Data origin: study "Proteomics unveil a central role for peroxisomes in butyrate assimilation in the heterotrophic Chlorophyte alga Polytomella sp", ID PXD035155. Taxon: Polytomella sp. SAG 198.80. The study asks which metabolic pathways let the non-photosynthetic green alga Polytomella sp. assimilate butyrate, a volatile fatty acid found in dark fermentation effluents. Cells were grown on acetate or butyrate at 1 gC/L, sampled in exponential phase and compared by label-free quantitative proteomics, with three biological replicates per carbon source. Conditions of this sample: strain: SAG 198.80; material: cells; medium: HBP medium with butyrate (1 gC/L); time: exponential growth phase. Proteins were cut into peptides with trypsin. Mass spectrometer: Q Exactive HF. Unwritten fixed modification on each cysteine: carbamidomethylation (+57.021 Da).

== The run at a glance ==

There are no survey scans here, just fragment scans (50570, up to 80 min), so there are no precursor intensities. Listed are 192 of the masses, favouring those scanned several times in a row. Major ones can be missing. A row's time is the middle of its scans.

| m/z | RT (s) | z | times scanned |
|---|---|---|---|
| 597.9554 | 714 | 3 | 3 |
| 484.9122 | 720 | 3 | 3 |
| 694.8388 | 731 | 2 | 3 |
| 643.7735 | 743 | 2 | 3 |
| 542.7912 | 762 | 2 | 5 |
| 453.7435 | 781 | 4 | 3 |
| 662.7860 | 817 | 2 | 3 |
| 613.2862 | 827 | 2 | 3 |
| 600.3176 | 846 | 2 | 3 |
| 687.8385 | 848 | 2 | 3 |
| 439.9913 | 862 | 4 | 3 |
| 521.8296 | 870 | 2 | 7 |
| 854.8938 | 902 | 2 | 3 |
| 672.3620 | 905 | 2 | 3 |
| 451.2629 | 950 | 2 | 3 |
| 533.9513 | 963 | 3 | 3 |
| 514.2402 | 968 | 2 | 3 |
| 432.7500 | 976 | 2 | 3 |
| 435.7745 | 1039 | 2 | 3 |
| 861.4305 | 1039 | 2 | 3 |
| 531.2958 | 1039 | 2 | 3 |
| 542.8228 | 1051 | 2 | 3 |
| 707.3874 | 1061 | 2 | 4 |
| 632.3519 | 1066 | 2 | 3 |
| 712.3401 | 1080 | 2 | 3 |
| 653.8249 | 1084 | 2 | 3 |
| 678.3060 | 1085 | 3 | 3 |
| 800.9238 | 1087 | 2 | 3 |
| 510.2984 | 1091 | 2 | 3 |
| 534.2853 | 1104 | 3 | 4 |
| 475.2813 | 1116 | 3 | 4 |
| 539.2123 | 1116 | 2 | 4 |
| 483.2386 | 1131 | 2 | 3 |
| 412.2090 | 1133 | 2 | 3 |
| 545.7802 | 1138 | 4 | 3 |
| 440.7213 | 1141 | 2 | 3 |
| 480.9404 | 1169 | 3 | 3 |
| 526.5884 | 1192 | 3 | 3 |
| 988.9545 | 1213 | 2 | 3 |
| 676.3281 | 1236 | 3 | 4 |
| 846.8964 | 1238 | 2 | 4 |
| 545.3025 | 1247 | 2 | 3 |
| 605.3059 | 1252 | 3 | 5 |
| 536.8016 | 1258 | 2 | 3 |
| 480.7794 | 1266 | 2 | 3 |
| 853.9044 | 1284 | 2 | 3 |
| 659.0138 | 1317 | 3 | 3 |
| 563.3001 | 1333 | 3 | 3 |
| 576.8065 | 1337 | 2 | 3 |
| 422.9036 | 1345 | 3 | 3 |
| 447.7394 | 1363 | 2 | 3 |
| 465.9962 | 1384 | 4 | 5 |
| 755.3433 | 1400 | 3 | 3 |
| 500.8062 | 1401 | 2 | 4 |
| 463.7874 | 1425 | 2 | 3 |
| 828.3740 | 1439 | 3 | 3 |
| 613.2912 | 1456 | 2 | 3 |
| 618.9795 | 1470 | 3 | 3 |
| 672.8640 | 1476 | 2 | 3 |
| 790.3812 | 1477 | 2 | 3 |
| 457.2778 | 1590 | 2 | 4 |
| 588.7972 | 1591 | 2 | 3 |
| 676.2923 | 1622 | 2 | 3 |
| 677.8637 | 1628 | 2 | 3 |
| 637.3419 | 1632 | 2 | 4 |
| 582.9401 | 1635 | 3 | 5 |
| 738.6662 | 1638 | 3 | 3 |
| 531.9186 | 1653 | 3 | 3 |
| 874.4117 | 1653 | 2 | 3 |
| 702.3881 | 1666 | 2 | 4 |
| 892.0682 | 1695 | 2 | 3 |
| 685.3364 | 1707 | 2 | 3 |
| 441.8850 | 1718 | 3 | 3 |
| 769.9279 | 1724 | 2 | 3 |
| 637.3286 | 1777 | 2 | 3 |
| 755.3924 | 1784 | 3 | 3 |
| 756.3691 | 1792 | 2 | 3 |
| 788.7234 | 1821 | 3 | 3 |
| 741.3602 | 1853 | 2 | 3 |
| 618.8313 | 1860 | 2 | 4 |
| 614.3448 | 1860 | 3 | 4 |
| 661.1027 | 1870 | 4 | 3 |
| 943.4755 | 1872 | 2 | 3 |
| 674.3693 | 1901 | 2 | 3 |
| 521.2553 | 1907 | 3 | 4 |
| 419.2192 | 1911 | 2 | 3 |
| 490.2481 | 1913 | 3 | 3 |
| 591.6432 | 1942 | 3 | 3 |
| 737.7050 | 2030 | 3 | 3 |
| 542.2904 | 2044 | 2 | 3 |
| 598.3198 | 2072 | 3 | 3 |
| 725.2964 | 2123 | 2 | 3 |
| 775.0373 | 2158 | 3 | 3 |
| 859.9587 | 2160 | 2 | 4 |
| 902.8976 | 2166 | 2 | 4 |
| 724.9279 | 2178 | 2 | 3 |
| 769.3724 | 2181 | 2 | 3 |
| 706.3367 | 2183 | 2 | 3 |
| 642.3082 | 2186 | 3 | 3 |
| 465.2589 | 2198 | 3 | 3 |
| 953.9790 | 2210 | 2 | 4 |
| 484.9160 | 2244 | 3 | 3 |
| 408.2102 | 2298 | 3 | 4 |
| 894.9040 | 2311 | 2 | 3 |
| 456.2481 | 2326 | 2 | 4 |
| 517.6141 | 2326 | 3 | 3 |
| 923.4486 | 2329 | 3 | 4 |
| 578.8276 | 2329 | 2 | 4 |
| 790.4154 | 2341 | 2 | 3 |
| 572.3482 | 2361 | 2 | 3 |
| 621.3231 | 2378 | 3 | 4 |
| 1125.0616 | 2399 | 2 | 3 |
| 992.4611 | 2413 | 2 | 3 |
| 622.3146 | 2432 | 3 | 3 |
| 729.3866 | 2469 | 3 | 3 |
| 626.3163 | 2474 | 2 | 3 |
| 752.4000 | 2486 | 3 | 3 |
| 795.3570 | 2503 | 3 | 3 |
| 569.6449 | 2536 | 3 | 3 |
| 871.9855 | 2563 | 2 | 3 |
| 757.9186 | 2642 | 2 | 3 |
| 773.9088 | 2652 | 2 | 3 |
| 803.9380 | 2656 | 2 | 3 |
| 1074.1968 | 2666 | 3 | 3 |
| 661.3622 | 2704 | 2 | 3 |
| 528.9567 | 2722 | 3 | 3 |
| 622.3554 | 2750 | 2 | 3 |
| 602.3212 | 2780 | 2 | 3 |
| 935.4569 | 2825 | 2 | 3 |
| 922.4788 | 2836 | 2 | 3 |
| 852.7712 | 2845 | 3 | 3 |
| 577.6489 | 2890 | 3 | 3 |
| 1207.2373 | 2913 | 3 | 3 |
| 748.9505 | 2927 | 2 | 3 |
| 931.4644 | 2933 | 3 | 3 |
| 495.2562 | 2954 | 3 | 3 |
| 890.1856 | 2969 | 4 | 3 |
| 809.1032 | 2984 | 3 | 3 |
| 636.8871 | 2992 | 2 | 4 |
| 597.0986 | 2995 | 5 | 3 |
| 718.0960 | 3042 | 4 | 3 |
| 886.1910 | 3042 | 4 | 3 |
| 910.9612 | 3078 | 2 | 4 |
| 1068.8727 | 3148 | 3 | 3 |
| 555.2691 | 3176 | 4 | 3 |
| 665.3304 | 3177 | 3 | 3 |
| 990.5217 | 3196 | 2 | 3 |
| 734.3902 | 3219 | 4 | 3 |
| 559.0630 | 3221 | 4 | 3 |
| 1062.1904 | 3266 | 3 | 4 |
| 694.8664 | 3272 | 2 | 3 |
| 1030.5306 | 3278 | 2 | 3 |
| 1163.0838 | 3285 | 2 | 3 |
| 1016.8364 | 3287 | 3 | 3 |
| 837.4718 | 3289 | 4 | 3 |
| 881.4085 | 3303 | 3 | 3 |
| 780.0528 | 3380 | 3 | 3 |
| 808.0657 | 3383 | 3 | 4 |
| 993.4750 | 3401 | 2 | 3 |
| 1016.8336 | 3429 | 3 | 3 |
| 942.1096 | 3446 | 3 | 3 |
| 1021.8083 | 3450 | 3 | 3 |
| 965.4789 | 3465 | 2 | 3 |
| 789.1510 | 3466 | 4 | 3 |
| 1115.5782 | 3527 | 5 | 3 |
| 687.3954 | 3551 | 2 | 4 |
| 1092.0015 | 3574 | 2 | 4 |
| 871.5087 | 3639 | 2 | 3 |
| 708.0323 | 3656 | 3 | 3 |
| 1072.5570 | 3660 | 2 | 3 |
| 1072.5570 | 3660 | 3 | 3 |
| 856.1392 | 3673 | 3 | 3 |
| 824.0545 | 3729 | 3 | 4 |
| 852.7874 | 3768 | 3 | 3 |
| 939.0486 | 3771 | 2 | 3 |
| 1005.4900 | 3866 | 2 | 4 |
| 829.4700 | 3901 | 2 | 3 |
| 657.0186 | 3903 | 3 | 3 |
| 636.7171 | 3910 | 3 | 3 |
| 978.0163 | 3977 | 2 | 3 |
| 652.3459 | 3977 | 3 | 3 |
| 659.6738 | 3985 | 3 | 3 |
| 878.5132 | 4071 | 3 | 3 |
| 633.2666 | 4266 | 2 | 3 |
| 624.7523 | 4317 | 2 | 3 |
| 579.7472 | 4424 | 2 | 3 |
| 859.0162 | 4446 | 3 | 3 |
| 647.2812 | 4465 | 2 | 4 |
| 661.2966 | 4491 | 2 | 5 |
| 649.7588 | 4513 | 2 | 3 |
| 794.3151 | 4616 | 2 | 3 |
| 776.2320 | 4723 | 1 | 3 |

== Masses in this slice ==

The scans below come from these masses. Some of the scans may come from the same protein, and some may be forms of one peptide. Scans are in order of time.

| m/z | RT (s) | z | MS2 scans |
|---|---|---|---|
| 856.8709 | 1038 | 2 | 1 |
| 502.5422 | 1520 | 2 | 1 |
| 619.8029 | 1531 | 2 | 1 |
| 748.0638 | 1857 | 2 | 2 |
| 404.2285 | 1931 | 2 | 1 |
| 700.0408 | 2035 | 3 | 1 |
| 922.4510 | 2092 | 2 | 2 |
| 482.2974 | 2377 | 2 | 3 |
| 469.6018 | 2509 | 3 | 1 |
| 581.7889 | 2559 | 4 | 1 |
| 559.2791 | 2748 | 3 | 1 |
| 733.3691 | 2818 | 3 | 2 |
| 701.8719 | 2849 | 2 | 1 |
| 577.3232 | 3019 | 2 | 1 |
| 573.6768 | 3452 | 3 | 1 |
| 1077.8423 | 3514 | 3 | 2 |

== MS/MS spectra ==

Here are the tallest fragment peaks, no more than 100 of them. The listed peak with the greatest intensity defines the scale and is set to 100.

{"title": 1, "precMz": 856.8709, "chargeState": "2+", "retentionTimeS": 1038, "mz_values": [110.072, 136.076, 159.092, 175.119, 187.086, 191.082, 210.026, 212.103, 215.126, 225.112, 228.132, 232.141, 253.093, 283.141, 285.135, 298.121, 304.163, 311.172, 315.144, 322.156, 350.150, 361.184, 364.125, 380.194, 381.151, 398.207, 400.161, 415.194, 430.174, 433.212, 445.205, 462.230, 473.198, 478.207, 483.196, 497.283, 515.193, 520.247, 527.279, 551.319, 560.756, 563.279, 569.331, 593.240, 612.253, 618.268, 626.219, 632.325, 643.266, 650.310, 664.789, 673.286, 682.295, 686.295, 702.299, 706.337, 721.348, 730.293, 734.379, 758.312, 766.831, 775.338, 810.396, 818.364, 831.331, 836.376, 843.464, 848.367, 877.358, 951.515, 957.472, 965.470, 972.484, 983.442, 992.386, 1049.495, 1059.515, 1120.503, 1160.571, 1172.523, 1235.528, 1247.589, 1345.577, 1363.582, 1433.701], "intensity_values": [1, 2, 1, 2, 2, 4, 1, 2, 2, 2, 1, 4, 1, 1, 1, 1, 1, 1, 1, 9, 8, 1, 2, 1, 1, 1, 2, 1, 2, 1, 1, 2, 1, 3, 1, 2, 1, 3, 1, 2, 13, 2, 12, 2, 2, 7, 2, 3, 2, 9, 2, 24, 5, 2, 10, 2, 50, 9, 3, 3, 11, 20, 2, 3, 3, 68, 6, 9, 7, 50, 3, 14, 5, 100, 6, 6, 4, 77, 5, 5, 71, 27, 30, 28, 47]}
Plausible peptides:
- YWQDHFDASTTEGR | firm
Interpreted peaks: 175.119 is y1+, 232.141 is y2+, 361.184 is y3+, 462.230 is y4+, 563.279 is y5+, 650.310 is y6+, 721.348 is y7+, 836.376 is y8+, 983.442 is y9+, 1120.503 is y10+, 560.756 is y10++, 1235.528 is y11+, 618.268 is y11++, 1363.582 is y12+, 682.295 is y12++, 775.338 is y13++, 350.150 is b2+, 478.207 is b3+, 593.240 is b4+, 730.293 is b5+, 877.358 is b6+, 992.386 is b7+, 445.205 is y4-NH3+, 818.364 is y8-H2O+, 1345.577 is y12-H2O+, 673.286 is y12-H2O++, 766.831 is y13-NH3++, 322.156 is a2+, 702.299 is a5+, 253.093 is internal DH, 285.135 is internal HF, 315.144 is internal WQ, 381.151 is internal QDH, 400.161 is internal DHF, 430.174 is internal WQD, 110.072 is H immonium, 136.076 is Y immonium, 159.092 is W immonium
Further peaks fit a co-eluting peptide: MSGECAPNVSVSVSTSHTTISGGGSR (3+, m/z 855.73): 520.247 is y6+, 734.379 is y8+, 972.484 is y10+, 1059.515 is y11+, 1160.571 is y12+, 1247.589 is y13+, 1433.701 is y15+

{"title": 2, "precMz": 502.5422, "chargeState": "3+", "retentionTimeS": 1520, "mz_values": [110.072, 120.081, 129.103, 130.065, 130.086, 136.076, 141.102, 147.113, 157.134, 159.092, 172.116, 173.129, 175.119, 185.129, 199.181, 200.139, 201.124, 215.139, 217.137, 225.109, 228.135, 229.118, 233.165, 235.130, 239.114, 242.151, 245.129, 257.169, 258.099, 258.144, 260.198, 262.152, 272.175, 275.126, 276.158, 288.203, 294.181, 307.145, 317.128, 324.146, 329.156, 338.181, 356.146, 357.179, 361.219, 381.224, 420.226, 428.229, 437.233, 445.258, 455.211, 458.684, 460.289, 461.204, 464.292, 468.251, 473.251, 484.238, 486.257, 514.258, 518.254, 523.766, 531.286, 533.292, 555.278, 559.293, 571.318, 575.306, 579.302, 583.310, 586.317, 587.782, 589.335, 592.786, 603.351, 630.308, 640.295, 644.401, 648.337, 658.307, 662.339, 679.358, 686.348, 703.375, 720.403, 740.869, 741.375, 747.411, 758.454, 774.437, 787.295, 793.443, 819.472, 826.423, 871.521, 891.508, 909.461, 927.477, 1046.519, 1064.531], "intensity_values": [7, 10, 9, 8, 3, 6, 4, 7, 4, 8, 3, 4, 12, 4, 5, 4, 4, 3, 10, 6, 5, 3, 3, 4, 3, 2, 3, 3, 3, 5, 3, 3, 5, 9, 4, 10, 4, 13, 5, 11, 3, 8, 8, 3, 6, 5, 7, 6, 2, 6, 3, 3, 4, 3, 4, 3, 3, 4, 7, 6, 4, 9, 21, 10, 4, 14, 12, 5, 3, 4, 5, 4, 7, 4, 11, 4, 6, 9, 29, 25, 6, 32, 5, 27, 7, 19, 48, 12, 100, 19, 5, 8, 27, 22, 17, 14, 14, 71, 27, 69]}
Plausible peptides: unknown

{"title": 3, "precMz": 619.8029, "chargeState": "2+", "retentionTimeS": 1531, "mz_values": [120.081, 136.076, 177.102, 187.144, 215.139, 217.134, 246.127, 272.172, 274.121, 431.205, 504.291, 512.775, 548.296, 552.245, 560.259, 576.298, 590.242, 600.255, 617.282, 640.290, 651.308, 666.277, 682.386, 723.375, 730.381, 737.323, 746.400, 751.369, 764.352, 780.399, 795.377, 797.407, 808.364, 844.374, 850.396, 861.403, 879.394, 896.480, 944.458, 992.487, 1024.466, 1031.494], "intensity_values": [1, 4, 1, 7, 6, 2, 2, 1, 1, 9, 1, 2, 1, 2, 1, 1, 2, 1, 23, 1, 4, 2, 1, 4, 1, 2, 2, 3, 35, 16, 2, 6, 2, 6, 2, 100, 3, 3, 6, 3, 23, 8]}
Plausible peptides:
- TLYPFGQCPR | firm
Interpreted peaks: 272.172 is y2+, 560.259 is y4+, 617.282 is y5+, 764.352 is y6+, 861.403 is y7+, 431.205 is y7++, 1024.466 is y8+, 215.139 is b2+, 600.255 is y5-NH3+, 844.374 is y7-NH3+, 187.144 is a2+, 590.242 is internal PFGQC, 120.081 is F immonium, 136.076 is Y immonium

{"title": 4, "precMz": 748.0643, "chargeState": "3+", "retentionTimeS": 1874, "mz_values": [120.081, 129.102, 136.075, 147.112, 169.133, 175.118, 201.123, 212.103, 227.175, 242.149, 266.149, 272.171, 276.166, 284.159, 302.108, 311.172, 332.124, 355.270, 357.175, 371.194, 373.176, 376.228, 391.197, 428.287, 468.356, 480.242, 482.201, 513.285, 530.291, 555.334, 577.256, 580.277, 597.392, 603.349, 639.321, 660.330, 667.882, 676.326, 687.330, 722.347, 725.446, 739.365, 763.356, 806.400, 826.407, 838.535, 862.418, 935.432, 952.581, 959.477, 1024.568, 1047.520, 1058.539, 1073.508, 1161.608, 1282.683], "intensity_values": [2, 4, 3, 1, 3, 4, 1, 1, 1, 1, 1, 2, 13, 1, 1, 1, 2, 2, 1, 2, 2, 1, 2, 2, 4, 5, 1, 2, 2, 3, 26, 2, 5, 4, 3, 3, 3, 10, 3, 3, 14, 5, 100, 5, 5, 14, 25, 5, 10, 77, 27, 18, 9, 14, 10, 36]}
Plausible peptides:
- KLILEQINSENPVSVGEDTR as its M+1 isotope | firm
Interpreted peaks: 175.118 is y1+, 276.166 is y2+, 391.197 is y3+, 577.256 is y5+, 676.326 is y6+, 763.356 is y7+, 862.418 is y8+, 959.477 is y9+, 480.242 is y9++, 1073.508 is y10+, 355.270 is b3+, 468.356 is b4+, 597.392 is b5+, 725.446 is b6+, 838.535 is b7+, 952.581 is b8+, 1282.683 is b11+, 373.176 is y3-H2O+, 935.432 is y17-NH3++, 169.133 is b3-H2O++, 212.103 is internal NP, 227.175 is internal LI, 242.149 is internal QI, 266.149 is internal PVS-H2O, 284.159 is internal PVS, 311.172 is internal NPV, 371.194 is internal LEQ

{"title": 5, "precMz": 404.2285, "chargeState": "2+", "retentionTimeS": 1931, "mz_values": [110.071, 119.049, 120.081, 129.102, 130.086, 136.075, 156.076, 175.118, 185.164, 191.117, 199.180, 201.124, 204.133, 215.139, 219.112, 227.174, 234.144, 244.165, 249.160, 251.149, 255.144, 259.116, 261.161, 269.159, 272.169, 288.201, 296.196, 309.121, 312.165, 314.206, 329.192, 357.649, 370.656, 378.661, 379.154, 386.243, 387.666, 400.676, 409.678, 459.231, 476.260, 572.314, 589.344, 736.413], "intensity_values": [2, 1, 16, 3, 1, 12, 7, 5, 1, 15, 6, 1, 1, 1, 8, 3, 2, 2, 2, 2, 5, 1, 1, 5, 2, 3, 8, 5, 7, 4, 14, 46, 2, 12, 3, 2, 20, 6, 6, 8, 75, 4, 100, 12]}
Plausible peptides:
- AFLFGPR | firm
Interpreted peaks: 175.118 is y1+, 272.169 is y2+, 329.192 is y3+, 476.260 is y4+, 589.344 is y5+, 736.413 is y6+, 219.112 is b2+, 255.144 is y2-NH3+, 312.165 is y3-NH3+, 459.231 is y4-NH3+, 572.314 is y5-NH3+, 191.117 is a2+, 261.161 is internal FL, 120.081 is F immonium

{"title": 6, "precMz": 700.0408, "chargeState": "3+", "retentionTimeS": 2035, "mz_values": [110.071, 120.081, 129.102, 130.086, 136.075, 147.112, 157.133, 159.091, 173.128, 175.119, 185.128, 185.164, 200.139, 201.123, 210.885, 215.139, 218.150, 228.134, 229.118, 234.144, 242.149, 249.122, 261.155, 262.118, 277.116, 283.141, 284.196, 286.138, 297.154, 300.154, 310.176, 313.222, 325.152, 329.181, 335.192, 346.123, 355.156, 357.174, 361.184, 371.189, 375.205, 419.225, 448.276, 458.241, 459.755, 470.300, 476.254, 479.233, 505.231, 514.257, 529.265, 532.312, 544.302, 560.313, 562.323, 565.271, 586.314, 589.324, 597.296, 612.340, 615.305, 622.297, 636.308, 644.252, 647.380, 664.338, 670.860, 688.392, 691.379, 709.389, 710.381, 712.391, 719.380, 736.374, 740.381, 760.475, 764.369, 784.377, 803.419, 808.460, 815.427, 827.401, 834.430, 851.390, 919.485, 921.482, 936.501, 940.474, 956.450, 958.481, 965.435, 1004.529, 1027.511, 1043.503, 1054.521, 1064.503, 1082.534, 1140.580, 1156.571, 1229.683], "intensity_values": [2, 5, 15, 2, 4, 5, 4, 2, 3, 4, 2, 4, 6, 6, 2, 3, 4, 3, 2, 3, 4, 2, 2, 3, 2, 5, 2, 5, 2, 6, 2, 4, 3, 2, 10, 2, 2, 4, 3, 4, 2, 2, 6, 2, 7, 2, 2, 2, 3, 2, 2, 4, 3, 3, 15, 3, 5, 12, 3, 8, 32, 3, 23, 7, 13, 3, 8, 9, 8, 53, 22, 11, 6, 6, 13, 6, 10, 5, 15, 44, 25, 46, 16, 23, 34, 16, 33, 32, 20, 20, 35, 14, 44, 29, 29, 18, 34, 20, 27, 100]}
Plausible peptides:
- DLKLENIMLSHDVGGGTVAK as its M+1 isotope | fair
- DLKLEN[Deamidated]IMLSHDVGGGTVAK | speculative
Interpreted peaks (first sequence): 147.112 is y1+, 218.150 is y2+, 532.312 is y6+, 589.324 is y7+, 688.392 is y8+, 803.419 is y9+, 940.474 is y10+, 1027.511 is y11+, 514.257 is y11++, 1140.580 is y12+, 636.308 is y13++, 229.118 is b2+, 470.300 is b4+, 129.102 is y1-H2O+, 130.086 is y1-NH3+, 200.139 is y2-H2O+, 808.460 is b7-H2O+, 201.123 is a2+, 110.071 is H immonium

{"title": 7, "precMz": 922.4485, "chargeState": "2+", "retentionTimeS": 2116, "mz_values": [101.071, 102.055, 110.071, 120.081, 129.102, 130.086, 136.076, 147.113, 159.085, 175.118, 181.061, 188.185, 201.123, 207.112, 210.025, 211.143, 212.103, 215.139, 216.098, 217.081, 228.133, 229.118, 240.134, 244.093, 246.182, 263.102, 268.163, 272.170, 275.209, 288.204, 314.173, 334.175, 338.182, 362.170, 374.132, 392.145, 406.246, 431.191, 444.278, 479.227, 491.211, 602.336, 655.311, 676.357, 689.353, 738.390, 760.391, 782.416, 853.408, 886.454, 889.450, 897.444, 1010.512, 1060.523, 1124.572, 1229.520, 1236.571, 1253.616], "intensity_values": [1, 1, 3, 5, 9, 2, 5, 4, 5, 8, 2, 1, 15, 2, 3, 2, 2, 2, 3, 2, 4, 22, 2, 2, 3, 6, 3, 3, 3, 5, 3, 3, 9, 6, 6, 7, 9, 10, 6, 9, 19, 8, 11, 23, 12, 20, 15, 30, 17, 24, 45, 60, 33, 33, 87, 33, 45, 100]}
Plausible peptides:
- VEFDVENIDYNVMKK as its M+1 isotope | firm
Interpreted peaks: 147.113 is y1+, 275.209 is y2+, 406.246 is y3+, 782.416 is y6+, 897.444 is y7+, 1124.572 is y9+, 1253.616 is y10+, 229.118 is b2+, 491.211 is b4+, 129.102 is y1-H2O+, 130.086 is y1-NH3+, 602.336 is y5-NH3+, 201.123 is a2+, 216.098 is internal EN-CO, 228.133 is internal NI, 244.093 is internal EN, 263.102 is internal FD, 362.170 is internal FDV, 374.132 is internal EFD-H2O, 392.145 is internal EFD, 102.055 is E immonium, 120.081 is F immonium, 136.076 is Y immonium

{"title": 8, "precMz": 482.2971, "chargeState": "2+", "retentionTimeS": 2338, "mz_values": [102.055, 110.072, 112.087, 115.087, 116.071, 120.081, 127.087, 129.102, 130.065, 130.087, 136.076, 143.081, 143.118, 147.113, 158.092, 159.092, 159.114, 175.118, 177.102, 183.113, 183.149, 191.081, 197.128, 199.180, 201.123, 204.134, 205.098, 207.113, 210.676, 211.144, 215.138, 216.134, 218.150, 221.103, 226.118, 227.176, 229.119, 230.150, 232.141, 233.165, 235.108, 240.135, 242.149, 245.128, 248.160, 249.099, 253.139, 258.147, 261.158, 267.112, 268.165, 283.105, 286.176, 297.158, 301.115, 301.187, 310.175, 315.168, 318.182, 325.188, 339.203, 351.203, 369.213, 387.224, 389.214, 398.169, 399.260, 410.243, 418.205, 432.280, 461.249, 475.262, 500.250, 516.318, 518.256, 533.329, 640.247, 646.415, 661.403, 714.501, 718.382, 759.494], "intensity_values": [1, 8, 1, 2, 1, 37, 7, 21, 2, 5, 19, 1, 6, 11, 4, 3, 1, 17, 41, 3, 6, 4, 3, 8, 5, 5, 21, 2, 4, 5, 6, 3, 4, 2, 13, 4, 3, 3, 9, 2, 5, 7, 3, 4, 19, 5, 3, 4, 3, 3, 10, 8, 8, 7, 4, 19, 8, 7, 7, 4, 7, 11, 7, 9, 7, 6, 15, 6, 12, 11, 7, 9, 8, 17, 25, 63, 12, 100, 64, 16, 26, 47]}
Plausible peptides:
- GFLITALTK | firm
Interpreted peaks: 147.113 is y1+, 248.160 is y2+, 432.280 is y4+, 533.329 is y5+, 646.415 is y6+, 759.494 is y7+, 205.098 is b2+, 318.182 is b3+, 129.102 is y1-H2O+, 130.087 is y1-NH3+, 230.150 is y2-H2O+, 177.102 is a2+, 268.165 is internal ITA-H2O, 286.176 is internal ITA, 387.224 is internal TALT, 399.260 is internal LITA, 120.081 is F immonium

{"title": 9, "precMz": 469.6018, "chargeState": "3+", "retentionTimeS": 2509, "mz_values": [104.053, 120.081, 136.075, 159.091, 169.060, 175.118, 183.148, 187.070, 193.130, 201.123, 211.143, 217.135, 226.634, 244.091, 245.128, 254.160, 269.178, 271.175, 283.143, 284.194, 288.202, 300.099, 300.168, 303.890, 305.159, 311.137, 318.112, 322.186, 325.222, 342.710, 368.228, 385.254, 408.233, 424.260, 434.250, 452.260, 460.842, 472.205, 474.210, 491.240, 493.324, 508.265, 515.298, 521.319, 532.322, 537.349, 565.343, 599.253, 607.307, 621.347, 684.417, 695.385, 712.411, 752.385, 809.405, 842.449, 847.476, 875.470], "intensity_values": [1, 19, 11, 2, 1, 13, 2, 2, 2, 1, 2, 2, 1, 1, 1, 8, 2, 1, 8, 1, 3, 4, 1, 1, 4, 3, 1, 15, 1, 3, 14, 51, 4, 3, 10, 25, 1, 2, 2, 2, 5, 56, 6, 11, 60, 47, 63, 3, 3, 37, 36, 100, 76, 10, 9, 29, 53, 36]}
Plausible peptides:
- PRPTIFYFPLR | firm
Interpreted peaks: 175.118 is y1+, 288.202 is y2+, 385.254 is y3+, 193.130 is y3++, 532.322 is y4+, 695.385 is y5+, 842.449 is y6+, 254.160 is b2+, 452.260 is b4+, 226.634 is b4++, 565.343 is b5+, 712.411 is b6+, 875.470 is b7+, 271.175 is y2-NH3+, 368.228 is y3-NH3+, 515.298 is y4-NH3+, 434.250 is b4-H2O+, 537.349 is a5+, 684.417 is a6+, 847.476 is a7+, 183.148 is internal PL-CO, 211.143 is internal PL, 245.128 is internal FP, 283.143 is internal FY-CO, 311.137 is internal FY, 120.081 is F immonium, 136.075 is Y immonium

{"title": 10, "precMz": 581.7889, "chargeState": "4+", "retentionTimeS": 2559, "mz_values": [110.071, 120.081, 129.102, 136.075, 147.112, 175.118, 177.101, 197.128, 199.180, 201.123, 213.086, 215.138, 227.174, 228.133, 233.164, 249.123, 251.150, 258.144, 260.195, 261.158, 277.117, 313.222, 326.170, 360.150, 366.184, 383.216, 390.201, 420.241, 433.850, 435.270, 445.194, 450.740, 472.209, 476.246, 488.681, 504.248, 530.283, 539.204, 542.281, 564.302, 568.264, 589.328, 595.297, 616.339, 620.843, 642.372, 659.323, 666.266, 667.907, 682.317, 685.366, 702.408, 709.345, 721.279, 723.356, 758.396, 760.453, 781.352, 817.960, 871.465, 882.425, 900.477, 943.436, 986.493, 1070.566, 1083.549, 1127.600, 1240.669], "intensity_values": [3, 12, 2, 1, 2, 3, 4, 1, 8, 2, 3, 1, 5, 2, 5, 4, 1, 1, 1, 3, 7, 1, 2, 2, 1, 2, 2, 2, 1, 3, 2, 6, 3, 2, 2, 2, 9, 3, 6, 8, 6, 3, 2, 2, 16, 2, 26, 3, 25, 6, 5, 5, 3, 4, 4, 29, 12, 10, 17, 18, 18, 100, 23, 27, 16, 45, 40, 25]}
Plausible peptides:
- IFEDKM[Oxidation]NSIFPDLVEFHAR | firm
Interpreted peaks: 175.118 is y1+, 383.216 is y3+, 530.283 is y4+, 659.323 is y5+, 758.396 is y6+, 871.465 is y7+, 986.493 is y8+, 1083.549 is y9+, 542.281 is y9++, 261.158 is b2+, 390.201 is b3+, 366.184 is y3-NH3+, 233.164 is a2+, 326.170 is internal PDL, 110.071 is H immonium, 120.081 is F immonium

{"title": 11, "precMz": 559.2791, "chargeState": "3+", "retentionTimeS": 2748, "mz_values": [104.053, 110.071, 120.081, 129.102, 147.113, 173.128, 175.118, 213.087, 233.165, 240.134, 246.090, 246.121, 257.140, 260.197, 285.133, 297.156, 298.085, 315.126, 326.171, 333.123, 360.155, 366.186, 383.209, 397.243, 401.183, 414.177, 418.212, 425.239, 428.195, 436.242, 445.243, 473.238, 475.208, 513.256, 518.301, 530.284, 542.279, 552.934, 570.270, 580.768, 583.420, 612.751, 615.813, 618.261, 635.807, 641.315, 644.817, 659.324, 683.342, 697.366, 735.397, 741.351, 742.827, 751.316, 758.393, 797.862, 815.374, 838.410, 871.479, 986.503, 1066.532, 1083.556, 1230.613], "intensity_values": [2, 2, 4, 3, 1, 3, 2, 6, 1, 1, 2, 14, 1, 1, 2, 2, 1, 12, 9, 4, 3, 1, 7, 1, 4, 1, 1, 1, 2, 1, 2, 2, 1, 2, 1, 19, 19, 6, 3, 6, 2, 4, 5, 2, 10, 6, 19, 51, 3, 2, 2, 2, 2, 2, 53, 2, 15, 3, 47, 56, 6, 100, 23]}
Relative to scan 10, the neutral mass is about 648.31 Da lighter. Shared peaks include that scan's y3+, y4+, y5+, y6+, y7+, y8+, y9+ and y9++.
Plausible peptides:
- MNSIFPDLVEFHAR | firm
Interpreted peaks: 175.118 is y1+, 383.209 is y3+, 530.284 is y4+, 659.324 is y5+, 758.393 is y6+, 871.479 is y7+, 436.242 is y7++, 986.503 is y8+, 1083.556 is y9+, 542.279 is y9++, 1230.613 is y10+, 615.813 is y10++, 246.090 is b2+, 333.123 is b3+, 366.186 is y3-NH3+, 513.256 is y4-NH3+, 641.315 is y5-H2O+, 1066.532 is y9-NH3+, 428.195 is b4-H2O+, 838.410 is parent++, 213.087 is internal PD, 257.140 is internal FH-CO, 285.133 is internal FH, 326.171 is internal PDL, 360.155 is internal FPD, 414.177 is internal EFH, 425.239 is internal PDLV, 445.243 is internal SIFP, 473.238 is internal IFPD, 104.053 is M immonium, 110.071 is H immonium, 120.081 is F immonium

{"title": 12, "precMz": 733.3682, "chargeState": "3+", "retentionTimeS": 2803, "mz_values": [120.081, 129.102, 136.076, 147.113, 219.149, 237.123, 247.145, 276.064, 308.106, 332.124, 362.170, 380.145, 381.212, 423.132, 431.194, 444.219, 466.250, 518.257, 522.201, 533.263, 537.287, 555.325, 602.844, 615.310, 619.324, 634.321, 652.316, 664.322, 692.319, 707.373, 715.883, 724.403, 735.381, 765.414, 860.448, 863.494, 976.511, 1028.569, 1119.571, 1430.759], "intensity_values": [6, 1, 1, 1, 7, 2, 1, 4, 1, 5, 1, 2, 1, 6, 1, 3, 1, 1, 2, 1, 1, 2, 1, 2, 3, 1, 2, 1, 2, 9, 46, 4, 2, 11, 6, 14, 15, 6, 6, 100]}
Plausible peptides:
- TYDVPFYHFPILATNNASK | good
Interpreted peaks: 147.113 is y1+, 533.263 is y5+, 634.321 is y6+, 1028.569 is y10+, 860.448 is y15++, 380.145 is b3+, 129.102 is y1-H2O+, 237.123 is a2+, 120.081 is F immonium, 136.076 is Y immonium

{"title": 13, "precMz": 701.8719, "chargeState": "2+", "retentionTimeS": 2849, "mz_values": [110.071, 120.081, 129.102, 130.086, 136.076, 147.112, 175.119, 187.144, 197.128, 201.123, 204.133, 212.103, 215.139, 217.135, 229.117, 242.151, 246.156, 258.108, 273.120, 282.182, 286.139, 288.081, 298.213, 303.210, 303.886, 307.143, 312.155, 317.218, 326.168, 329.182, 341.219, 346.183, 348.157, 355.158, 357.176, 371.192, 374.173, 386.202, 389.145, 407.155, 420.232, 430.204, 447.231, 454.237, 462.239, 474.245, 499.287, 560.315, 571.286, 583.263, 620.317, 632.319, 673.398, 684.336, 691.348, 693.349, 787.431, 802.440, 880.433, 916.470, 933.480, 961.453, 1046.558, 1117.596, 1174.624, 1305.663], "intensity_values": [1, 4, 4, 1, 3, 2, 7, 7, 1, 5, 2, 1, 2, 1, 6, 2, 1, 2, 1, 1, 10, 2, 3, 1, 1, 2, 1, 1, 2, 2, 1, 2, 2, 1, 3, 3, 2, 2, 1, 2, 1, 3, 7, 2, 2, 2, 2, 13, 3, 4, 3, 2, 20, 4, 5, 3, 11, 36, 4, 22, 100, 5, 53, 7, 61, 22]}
Plausible peptides:
- VEGAIMELITGNR | firm
Interpreted peaks: 175.119 is y1+, 346.183 is y3+, 447.231 is y4+, 560.315 is y5+, 673.398 is y6+, 802.440 is y7+, 933.480 is y8+, 1046.558 is y9+, 1117.596 is y10+, 1174.624 is y11+, 229.117 is b2+, 286.139 is b3+, 357.176 is b4+, 430.204 is y4-NH3+, 201.123 is a2+, 329.182 is a4+, 187.144 is internal IT-CO, 197.128 is internal IT-H2O, 215.139 is internal IT, 242.151 is internal GAI, 258.108 is internal EGA, 273.120 is internal TGN, 371.192 is internal EGAI, 374.173 is internal IME, 386.202 is internal ITGN

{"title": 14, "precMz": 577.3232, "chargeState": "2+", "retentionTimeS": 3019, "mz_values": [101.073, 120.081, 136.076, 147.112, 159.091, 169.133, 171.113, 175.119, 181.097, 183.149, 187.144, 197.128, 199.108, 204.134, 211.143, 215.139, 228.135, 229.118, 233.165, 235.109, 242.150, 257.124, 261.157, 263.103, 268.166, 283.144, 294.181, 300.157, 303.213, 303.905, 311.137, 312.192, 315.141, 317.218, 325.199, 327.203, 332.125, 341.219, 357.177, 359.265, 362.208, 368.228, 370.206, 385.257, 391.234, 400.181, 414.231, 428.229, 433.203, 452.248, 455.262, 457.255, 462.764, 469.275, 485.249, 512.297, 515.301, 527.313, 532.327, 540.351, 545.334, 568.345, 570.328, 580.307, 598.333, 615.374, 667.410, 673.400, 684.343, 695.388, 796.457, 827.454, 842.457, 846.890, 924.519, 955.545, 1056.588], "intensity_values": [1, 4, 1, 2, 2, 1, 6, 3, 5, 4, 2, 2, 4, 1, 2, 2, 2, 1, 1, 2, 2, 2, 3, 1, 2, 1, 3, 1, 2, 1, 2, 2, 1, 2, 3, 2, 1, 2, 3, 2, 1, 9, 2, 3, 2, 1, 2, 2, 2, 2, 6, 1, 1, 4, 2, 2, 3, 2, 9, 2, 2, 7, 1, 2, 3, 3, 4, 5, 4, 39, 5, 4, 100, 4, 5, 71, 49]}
Relative to scan 9, the neutral mass is about 253.15 Da lighter. Recurring here: that scan's y1+, y3+, y4+, y5+ and y6+. Shifted by that mass: that scan's b4+ to 199.108 (b2+ here), b5+ to 312.192 (b3+ here).
Plausible peptides:
- PTIFYFPLR | firm
Interpreted peaks: 175.119 is y1+, 385.257 is y3+, 532.327 is y4+, 695.388 is y5+, 842.457 is y6+, 955.545 is y7+, 1056.588 is y8+, 199.108 is b2+, 312.192 is b3+, 368.228 is y3-NH3+, 515.301 is y4-NH3+, 181.097 is b2-H2O+, 294.181 is b3-H2O+, 171.113 is a2+, 183.149 is internal PL-CO, 187.144 is internal TI-CO, 197.128 is internal TI-H2O, 211.143 is internal PL, 215.139 is internal TI, 233.165 is internal IF-CO, 261.157 is internal IF, 283.144 is internal FY-CO, 311.137 is internal FY, 362.208 is internal TIF, 120.081 is F immonium, 136.076 is Y immonium

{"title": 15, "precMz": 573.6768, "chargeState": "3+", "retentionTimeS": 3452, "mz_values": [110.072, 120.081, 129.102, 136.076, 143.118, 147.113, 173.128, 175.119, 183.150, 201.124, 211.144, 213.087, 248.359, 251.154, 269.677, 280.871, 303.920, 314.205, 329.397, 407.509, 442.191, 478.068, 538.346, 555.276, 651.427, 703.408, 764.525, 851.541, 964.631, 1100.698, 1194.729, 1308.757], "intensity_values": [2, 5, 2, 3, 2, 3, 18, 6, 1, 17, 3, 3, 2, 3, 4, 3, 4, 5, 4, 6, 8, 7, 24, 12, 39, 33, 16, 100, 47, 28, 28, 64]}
Plausible peptides: none found

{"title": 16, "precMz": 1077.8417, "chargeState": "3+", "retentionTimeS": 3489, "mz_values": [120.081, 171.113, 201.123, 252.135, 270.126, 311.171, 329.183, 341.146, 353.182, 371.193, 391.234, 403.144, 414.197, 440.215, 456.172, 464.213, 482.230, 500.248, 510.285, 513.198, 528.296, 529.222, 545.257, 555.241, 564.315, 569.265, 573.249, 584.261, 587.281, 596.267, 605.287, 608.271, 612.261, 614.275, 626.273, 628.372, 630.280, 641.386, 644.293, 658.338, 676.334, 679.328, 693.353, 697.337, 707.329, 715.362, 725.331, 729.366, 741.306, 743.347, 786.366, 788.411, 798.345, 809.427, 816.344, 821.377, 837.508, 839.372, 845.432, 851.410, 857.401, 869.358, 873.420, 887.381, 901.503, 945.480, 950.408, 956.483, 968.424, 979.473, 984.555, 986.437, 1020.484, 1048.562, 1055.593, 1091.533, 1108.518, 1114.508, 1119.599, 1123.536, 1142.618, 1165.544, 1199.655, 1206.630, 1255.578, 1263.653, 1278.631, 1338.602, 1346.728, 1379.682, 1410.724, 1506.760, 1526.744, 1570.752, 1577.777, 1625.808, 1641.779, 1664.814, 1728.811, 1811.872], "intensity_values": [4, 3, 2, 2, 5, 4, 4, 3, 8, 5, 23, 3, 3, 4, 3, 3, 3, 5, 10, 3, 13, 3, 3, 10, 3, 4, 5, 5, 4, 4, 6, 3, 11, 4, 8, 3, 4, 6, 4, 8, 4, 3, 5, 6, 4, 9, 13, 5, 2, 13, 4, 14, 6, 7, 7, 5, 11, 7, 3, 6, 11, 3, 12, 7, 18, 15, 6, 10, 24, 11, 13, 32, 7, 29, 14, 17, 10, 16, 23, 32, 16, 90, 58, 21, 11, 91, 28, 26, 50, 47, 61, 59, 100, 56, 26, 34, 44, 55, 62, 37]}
Plausible peptides: no peptide assigned

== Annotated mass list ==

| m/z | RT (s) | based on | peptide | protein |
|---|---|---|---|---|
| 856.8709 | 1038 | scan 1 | YWQDHFDASTTEGR | glutathione transferase (A0A7S0V6R1) |
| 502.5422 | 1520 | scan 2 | unlabelled | - |
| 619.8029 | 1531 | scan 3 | TLYPFGQCPR | glutathione transferase (A0A7S0V6R1) |
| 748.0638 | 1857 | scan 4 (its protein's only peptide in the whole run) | KLILEQINSENPVSVGEDTR as its M+1 isotope | WW domain-containing protein (A0A7S0YAY8) (rests on one peptide) |
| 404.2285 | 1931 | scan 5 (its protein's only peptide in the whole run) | AFLFGPR | Pyridoxamine kinase/Phosphomethylpyrimidine kinase domain-containing protein (A0A7S0UXJ2) (rests on one peptide) |
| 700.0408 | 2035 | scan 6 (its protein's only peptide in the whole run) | DLKLENIMLSHDVGGGTVAK as its M+1 isotope (uncertain) | Protein kinase domain-containing protein (A0A7S0V3Z1) (rests on one peptide) |
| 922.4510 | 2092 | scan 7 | VEFDVENIDYNVMKK as its M+1 isotope | glutathione transferase (A0A7S0V6R1) |
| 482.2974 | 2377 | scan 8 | GFLITALTK | Clathrin/coatomer adaptor adaptin-like N-terminal domain-containing protein (A0A7S0YEW2) |
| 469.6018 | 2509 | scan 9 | PRPTIFYFPLR | glutathione transferase (A0A7S0V6R1) |
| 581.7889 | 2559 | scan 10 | IFEDKM[Oxidation]NSIFPDLVEFHAR | glutathione transferase (A0A7S0V6R1) |
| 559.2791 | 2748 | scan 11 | MNSIFPDLVEFHAR | glutathione transferase (A0A7S0V6R1) |
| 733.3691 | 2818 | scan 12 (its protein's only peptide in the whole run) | TYDVPFYHFPILATNNASK | Formyl transferase N-terminal domain-containing protein (A0A7S0VKT6) (rests on one peptide) |
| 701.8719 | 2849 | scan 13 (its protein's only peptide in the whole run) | VEGAIMELITGNR | WW domain-containing protein (A0A7S0YAY8) (rests on one peptide) |
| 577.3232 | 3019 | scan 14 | PTIFYFPLR | glutathione transferase (A0A7S0V6R1) |
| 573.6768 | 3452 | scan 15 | unlabelled | - |
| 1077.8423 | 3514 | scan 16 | unlabelled | - |

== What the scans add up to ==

- Scans 1, 3, 7, 9, 10, 11 and 14: 7 peptides of glutathione transferase (PPAR00522_LOCUS13798, A0A7S0V6R1, Polytomella parva). These scans cover residues 2-12, 27-41, 44-53, 119-132 and 173-191 of its 217 residues.
- Scans 4 and 13: 2 peptides of WW domain-containing protein (PPAR00522_LOCUS6540, A0A7S0YAY8, Polytomella parva). These scans cover residues 153-172 and 311-323 of its 455 residues.